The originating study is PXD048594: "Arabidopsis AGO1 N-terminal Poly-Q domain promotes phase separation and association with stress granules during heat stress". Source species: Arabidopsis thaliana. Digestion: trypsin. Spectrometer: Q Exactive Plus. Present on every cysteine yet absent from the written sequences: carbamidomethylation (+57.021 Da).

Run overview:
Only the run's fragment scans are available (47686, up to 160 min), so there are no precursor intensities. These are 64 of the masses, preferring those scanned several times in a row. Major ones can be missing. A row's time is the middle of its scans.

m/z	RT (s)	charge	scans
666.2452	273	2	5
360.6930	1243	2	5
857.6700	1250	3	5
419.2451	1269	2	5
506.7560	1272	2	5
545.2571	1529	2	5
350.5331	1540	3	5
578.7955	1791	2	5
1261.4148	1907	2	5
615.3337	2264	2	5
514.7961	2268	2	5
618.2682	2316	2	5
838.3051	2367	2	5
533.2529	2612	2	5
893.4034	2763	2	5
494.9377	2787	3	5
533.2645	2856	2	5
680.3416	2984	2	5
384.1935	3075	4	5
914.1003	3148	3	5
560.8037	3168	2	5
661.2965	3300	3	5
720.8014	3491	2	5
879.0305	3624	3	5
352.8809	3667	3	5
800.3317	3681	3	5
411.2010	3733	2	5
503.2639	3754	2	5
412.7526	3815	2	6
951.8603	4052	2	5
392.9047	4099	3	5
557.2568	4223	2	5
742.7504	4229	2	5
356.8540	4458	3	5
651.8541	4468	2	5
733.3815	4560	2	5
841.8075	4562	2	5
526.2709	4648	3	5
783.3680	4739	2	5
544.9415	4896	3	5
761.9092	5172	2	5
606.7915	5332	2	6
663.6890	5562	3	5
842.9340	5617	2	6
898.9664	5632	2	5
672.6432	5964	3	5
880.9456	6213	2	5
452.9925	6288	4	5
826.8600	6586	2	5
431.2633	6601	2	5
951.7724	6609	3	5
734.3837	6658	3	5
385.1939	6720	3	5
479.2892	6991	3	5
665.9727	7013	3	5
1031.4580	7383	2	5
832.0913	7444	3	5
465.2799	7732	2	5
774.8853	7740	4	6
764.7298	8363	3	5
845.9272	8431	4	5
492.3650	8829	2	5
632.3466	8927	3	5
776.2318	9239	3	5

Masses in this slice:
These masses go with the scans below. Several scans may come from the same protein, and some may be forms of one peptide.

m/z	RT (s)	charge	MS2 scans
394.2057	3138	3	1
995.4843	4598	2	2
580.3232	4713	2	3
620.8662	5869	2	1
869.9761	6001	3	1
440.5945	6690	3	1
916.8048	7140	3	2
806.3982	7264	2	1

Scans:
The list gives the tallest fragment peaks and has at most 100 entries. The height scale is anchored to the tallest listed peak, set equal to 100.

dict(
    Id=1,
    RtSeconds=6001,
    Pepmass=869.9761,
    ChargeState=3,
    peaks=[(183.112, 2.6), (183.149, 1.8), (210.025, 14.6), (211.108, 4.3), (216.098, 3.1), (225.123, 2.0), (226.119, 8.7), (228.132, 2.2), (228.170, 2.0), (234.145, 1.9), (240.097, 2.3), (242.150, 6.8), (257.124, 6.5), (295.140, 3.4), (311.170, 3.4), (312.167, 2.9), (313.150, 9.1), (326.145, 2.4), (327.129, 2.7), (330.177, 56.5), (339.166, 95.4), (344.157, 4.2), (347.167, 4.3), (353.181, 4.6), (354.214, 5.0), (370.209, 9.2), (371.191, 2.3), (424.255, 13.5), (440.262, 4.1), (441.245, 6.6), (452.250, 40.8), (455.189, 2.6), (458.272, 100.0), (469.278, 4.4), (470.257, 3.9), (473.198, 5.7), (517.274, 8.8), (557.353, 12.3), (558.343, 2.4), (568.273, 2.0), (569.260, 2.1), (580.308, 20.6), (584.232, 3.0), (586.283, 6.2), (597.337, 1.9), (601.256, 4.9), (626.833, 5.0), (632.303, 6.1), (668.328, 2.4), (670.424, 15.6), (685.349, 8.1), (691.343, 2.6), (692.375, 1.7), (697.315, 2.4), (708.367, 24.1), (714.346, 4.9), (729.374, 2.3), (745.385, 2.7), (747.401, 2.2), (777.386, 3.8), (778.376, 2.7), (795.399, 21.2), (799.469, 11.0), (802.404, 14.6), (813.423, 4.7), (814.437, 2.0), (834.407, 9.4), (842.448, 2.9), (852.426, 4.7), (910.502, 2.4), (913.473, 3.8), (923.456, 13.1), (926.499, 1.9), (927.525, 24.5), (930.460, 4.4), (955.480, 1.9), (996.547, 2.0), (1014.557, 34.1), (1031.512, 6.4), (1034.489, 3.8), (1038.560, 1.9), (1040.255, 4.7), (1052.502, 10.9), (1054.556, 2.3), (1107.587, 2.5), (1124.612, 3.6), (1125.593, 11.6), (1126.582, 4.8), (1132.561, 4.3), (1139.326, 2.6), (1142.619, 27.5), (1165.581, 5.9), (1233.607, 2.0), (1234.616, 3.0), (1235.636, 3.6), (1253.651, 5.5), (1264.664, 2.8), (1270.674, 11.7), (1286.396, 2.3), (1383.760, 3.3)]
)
Best match: no peptide assigned

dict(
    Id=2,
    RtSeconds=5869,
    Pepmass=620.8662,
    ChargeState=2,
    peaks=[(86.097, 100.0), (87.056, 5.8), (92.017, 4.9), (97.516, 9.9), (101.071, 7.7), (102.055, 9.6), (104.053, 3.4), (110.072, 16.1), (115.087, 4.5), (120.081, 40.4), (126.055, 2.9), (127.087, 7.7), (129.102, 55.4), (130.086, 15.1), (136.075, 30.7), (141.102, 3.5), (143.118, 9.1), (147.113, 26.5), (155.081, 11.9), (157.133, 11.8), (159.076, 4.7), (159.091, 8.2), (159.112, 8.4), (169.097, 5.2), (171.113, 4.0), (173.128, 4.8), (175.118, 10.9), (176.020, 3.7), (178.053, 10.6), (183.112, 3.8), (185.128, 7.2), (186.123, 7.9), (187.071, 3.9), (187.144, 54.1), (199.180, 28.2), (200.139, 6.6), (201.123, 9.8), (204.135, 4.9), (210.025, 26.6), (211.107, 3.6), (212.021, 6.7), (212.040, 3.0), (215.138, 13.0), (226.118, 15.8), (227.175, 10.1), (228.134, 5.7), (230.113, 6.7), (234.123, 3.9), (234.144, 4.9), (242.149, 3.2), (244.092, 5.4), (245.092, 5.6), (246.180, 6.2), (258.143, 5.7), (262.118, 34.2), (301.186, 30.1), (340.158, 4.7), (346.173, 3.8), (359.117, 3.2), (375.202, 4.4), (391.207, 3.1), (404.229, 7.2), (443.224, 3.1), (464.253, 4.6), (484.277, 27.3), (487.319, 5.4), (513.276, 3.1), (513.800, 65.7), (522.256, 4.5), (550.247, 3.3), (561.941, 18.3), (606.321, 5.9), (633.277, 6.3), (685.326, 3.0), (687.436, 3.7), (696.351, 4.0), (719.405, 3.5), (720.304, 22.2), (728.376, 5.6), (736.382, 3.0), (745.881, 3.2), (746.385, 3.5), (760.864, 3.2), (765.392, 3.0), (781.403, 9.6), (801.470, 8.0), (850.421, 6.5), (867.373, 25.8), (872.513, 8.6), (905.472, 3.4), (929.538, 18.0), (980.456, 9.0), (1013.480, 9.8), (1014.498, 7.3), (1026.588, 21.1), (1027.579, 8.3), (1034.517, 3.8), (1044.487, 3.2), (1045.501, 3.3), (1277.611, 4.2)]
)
Best match: TLPGANSLLQVK, very strong, 99%
From: RNA-binding protein BRN1 (BRN1, Q8LFS6)
Identified fragments:
147.113 → y1
246.180 → y2
487.319 → y4
687.436 → y6
801.470 → y7
872.513 → y8
929.538 → y9
1026.588 → y10
513.800 → y10^2+
215.138 → b2
129.102 → y1-18
130.086 → y1-17
187.144 → a2
226.118 → PGA internal
340.158 → PGAN internal
86.097 → immonium L/I
87.056 → immonium N
101.071 → immonium Q
Looks chimeric with: FNIFSGCPSGR, 2+, precursor 621.29. Ions: y1 175.118, b2 262.118, b3 375.202, y6 633.277, y7 720.304, y8 867.373, y9 980.456

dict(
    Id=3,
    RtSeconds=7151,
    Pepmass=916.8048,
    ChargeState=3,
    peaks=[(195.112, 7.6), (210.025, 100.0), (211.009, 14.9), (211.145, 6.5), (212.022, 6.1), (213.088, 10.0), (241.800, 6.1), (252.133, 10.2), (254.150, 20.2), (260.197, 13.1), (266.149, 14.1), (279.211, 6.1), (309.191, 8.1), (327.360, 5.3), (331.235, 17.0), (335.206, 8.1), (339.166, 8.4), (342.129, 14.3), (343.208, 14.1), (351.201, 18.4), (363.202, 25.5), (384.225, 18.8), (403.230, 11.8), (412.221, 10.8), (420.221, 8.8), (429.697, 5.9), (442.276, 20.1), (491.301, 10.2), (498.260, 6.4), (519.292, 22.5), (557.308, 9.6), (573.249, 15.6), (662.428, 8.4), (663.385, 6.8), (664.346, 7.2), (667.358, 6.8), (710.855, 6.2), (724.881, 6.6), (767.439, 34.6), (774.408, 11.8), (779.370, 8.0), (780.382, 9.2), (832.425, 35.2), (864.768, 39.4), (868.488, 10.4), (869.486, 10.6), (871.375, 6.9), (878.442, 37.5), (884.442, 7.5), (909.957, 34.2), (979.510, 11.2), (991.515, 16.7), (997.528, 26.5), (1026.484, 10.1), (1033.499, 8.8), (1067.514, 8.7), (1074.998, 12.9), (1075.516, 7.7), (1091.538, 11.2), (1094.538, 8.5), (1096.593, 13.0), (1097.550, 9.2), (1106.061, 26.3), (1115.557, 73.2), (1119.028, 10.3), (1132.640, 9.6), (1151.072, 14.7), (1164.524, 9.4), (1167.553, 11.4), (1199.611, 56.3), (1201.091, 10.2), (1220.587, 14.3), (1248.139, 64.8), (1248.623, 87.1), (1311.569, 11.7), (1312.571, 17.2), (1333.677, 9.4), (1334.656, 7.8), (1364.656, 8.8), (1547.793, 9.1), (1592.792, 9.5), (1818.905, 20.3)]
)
Best match: VGPPPAPSGGLPGTDNSDQARDFALALK, strong, 90%
From: 16 kDa subunit of oxygen evolving system of photosystem II (At4g21280, A0A178UY46)
Identified fragments:
260.197 → y2
331.235 → y3
662.428 → y6
1132.640 → y10
724.881 → y13^2+
1818.905 → y17
909.957 → y17^2+
1115.557 → y22^2+
1151.072 → y23^2+
1199.611 → y24^2+
1248.139 → y25^2+
832.425 → y25^3+
864.768 → y26^3+
254.150 → b3
351.201 → b4
519.292 → b6
1201.091 → b25-17^2+
491.301 → a6
252.133 → GPP internal
266.149 → PPA internal
363.202 → PPPA internal
412.221 → PSGGL internal

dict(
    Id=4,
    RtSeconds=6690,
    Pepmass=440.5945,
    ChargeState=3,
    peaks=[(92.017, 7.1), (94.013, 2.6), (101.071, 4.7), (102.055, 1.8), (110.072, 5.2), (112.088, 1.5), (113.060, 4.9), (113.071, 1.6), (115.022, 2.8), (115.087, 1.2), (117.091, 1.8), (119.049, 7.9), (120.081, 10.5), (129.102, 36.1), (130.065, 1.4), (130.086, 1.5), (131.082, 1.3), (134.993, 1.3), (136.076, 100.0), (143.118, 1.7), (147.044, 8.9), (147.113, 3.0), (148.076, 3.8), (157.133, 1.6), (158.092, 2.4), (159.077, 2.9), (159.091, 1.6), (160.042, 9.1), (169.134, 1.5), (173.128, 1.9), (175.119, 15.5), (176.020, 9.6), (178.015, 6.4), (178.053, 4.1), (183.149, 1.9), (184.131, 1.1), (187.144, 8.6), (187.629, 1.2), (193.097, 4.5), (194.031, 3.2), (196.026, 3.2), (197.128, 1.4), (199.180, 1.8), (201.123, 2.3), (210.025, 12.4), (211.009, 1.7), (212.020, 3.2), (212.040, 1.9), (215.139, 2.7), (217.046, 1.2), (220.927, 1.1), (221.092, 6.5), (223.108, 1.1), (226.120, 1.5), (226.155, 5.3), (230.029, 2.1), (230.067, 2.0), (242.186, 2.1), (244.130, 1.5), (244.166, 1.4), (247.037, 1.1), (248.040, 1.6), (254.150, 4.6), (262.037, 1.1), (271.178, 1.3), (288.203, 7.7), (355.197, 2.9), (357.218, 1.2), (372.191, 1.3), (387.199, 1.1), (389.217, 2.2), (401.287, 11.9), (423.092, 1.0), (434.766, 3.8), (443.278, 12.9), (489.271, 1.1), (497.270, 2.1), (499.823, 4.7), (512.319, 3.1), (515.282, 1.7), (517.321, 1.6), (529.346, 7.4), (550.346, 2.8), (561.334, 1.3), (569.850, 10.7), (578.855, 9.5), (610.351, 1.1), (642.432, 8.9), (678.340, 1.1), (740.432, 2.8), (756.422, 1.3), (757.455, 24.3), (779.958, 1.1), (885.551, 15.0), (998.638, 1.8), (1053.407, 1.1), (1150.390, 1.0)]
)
Best match: YGTIKDLQILR, very strong, 99%
From: RNA-binding protein BRN1 (BRN1, Q8LFS6) (or a close relative)
Identified fragments:
175.119 → y1
288.203 → y2
401.287 → y3
529.346 → y4
642.432 → y5
757.455 → y6
885.551 → y7
443.278 → y7^2+
998.638 → y8
499.823 → y8^2+
550.346 → y9^2+
578.855 → y10^2+
221.092 → b2
678.340 → b6
158.092 → y1-17
271.178 → y2-17
512.319 → y4-17
740.432 → y6-17
434.766 → y7-17^2+
569.850 → y10-18^2+
193.097 → a2
131.082 → GT-28 internal
159.077 → GT internal
187.144 → TI-28 internal
197.128 → TI-18 internal
215.139 → TI internal
242.186 → IK internal
244.130 → KD internal
101.071 → immonium Q
112.088 → immonium R-17
136.076 → immonium Y

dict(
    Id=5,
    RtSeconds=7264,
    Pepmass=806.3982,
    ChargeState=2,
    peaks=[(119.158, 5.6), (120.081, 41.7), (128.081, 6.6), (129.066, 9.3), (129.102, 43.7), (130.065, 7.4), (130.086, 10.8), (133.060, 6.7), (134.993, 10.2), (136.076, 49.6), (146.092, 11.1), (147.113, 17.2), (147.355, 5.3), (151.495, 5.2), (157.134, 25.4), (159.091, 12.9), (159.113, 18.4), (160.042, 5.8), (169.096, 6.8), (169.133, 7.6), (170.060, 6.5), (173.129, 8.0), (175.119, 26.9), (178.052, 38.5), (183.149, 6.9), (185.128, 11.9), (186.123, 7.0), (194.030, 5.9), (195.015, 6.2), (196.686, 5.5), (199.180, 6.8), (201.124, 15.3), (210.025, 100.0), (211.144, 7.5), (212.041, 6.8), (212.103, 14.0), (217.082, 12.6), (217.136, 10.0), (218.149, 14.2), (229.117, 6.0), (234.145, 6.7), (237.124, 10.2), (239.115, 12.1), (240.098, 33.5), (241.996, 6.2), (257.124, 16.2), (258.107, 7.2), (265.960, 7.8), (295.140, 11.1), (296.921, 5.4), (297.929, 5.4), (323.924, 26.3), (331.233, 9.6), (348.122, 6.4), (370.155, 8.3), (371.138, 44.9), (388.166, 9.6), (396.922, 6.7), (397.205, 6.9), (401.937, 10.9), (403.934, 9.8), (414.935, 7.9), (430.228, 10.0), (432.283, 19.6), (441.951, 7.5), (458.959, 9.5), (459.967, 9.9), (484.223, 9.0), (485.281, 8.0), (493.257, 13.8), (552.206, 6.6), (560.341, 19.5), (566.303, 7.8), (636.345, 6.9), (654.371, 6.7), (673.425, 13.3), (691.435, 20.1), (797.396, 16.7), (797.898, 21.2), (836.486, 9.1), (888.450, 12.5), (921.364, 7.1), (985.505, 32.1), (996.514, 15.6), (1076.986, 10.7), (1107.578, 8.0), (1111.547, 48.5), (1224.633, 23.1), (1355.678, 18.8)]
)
Best match: QQMIDCYIQTLAK, very strong, 99%
From: Multiple organellar RNA editing factor 2, chloroplastic (MORF2, O22793)
Identified fragments:
147.113 → y1
218.149 → y2
331.233 → y3
432.283 → y4
560.341 → y5
673.425 → y6
836.486 → y7
996.514 → y8
1111.547 → y9
1224.633 → y10
1355.678 → y11
257.124 → b2
388.166 → b3
129.102 → y1-18
130.086 → y1-17
201.124 → y2-17
239.115 → b2-18
240.098 → b2-17
370.155 → b3-18
371.138 → b3-17
484.223 → b4-17
921.364 → b7-18
797.396 → precursor-18^2+
136.076 → immonium Y
797.898 → precursor-18^2+ isotope

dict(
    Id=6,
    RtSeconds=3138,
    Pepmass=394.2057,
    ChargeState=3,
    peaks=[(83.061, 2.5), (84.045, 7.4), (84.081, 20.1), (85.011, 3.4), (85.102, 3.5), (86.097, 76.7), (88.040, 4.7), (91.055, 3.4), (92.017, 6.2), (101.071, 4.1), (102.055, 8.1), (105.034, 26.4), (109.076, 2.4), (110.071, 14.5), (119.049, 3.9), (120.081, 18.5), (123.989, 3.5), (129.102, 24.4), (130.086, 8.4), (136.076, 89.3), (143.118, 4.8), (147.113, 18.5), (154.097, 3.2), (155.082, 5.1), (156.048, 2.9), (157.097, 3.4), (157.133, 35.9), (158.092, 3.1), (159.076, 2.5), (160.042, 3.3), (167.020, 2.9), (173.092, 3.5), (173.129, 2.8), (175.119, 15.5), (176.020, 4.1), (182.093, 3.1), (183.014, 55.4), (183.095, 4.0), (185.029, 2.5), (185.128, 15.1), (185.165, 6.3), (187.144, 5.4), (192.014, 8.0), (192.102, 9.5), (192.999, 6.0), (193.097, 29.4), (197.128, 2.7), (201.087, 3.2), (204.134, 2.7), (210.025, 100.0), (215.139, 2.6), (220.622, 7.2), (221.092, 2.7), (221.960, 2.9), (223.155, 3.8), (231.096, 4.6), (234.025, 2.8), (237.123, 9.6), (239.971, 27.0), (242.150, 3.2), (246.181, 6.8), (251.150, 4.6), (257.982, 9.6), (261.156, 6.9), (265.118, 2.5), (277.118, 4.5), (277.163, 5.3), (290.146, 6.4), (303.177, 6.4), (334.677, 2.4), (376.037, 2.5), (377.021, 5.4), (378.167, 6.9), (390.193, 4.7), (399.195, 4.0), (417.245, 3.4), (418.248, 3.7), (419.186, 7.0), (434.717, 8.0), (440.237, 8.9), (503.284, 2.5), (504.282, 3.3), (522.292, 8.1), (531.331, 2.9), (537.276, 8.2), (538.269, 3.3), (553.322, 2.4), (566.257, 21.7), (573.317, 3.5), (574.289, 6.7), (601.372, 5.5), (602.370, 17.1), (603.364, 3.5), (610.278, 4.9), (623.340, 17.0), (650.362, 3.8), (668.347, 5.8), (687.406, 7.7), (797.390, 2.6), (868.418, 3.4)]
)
Best match: QALAEDLHQR, very strong, 99%
From: AT3g19120/MVI11_3 (At3g19120, Q9LJL8)
Identified fragments:
175.119 → y1
303.177 → y2
440.237 → y3
220.622 → y3^2+
553.322 → y4
277.163 → y4^2+
668.347 → y5
334.677 → y5^2+
797.390 → y6
399.195 → y6^2+
868.418 → y7
434.717 → y7^2+
290.146 → y7^3+
158.092 → y1-17
390.193 → y6-18^2+
182.093 → b2-18
610.278 → b6-18
101.071 → a1
84.045 → immonium E-18
86.097 → immonium L/I
88.040 → immonium D
102.055 → immonium E
110.071 → immonium H

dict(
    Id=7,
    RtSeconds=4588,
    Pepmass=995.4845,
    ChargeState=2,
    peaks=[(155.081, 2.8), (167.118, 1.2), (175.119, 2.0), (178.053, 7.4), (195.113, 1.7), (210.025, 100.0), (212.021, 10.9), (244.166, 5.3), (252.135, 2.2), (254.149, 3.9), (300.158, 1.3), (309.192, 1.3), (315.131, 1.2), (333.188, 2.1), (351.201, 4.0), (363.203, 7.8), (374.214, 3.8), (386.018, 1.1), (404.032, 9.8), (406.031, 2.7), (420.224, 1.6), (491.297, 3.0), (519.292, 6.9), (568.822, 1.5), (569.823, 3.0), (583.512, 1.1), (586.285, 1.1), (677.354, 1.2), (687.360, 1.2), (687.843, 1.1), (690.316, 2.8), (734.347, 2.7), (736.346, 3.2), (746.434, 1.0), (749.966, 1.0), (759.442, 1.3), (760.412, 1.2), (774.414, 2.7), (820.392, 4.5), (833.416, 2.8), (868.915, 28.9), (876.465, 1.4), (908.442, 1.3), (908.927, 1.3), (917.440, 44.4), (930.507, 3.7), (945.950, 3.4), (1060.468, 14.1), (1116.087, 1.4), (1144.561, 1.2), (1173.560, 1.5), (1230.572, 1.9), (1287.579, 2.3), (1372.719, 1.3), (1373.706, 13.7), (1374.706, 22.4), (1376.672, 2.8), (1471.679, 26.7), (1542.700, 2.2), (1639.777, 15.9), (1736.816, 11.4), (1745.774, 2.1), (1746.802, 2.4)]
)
Relative to scan 3, this peptide measures about 758.44 Da lighter. The peaks in common include scan 3's b3, b4 and b6. Shifted by that mass, divided by the ion's charge: that scan's y17 to 1060.468 (y10 here), y22^2+ to 736.346 (y15^2+ here), y24^2+ to 820.392 (y17^2+ here), y25^2+ to 868.915 (y18^2+ here).
Best match: VGPPPAPSGGLPGTDNSDQAR, very strong, 99%
From: 16 kDa subunit of oxygen evolving system of photosystem II (At4g21280, A0A178UY46)
Identified fragments:
175.119 → y1
374.214 → y3
690.316 → y6
1060.468 → y10
1173.560 → y11
1230.572 → y12
1287.579 → y13
1471.679 → y15
736.346 → y15^2+
1542.700 → y16
1639.777 → y17
820.392 → y17^2+
1736.816 → y18
868.915 → y18^2+
917.440 → y19^2+
945.950 → y20^2+
254.149 → b3
351.201 → b4
519.292 → b6
930.507 → b11
908.442 → y19-18^2+
908.927 → y19-17^2+
333.188 → b4-18
491.297 → a6
155.081 → GP internal
167.118 → PP-28 internal
195.113 → PP internal
252.135 → GPP internal
315.131 → DQA internal
363.203 → PPPA internal

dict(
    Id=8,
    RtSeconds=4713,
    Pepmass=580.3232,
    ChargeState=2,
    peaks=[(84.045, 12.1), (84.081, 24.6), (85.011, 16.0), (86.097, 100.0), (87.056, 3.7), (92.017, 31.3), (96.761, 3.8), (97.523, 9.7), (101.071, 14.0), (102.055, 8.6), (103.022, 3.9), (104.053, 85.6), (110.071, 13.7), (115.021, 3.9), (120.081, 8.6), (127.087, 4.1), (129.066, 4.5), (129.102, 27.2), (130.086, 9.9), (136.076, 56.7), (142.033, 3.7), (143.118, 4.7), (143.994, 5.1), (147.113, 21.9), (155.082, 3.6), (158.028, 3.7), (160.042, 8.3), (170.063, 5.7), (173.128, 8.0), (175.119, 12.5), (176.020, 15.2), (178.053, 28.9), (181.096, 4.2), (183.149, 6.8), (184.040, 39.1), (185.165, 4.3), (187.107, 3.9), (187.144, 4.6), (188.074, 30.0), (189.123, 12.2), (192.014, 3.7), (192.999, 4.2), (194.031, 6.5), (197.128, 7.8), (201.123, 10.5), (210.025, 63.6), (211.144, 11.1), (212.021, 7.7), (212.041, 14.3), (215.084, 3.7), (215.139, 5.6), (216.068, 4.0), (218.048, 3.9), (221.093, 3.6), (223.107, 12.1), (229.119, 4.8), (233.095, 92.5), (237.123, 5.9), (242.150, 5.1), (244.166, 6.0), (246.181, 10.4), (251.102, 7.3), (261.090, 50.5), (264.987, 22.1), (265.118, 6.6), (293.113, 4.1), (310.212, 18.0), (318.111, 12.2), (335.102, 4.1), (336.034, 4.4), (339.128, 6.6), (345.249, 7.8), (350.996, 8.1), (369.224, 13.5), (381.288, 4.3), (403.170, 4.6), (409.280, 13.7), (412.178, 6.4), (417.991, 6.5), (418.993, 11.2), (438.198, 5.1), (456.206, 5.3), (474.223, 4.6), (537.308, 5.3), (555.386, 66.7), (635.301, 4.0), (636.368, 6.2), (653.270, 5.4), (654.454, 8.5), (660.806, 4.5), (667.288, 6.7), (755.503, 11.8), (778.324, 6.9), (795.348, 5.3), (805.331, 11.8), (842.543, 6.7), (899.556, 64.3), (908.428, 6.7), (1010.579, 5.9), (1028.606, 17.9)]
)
Best match: MEGSTVPLVVK, very strong, 99%
From: RNA-binding protein BRN1 (BRN1, Q8LFS6)
Identified fragments:
147.113 → y1
246.181 → y2
345.249 → y3
555.386 → y5
654.454 → y6
755.503 → y7
899.556 → y9
1028.606 → y10
261.090 → b2
318.111 → b3
129.102 → y1-18
130.086 → y1-17
1010.579 → y10-18
233.095 → a2
173.128 → TV-28 internal
183.149 → PL-28 internal
197.128 → VP internal
201.123 → TV internal
211.144 → PL internal
310.212 → VPL internal
409.280 → VPLV internal
84.045 → immonium E-18
84.081 → immonium K-17
86.097 → immonium L/I
102.055 → immonium E
104.053 → immonium M

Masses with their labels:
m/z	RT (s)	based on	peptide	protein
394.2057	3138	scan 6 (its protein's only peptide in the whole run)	QALAEDLHQR	AT3g19120/MVI11_3 (Q9LJL8) (rests on one peptide)
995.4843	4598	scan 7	VGPPPAPSGGLPGTDNSDQAR	16 kDa subunit of oxygen evolving system of photosystem II (A0A178UY46)
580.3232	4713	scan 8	MEGSTVPLVVK	BRN1
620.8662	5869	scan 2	TLPGANSLLQVK	BRN1
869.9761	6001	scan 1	unassigned	-
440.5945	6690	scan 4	YGTIKDLQILR	BRN1 (or a close relative)
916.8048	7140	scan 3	VGPPPAPSGGLPGTDNSDQARDFALALK	16 kDa subunit of oxygen evolving system of photosystem II (A0A178UY46)
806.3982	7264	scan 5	QQMIDCYIQTLAK	MORF2

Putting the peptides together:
- Scans 2, 4 and 8: 3 peptides of RNA-binding protein BRN1 (BRN1, Q8LFS6). These scans cover residues 84-95, 129-139 and 172-182 of its 441 residues. 1 of the peptides could also come from a close relative.
- Scans 3 and 7: 2 peptides of 16 kDa subunit of oxygen evolving system of photosystem II (At4g21280, A0A178UY46). These scans cover residues 82-109 of its 223 residues.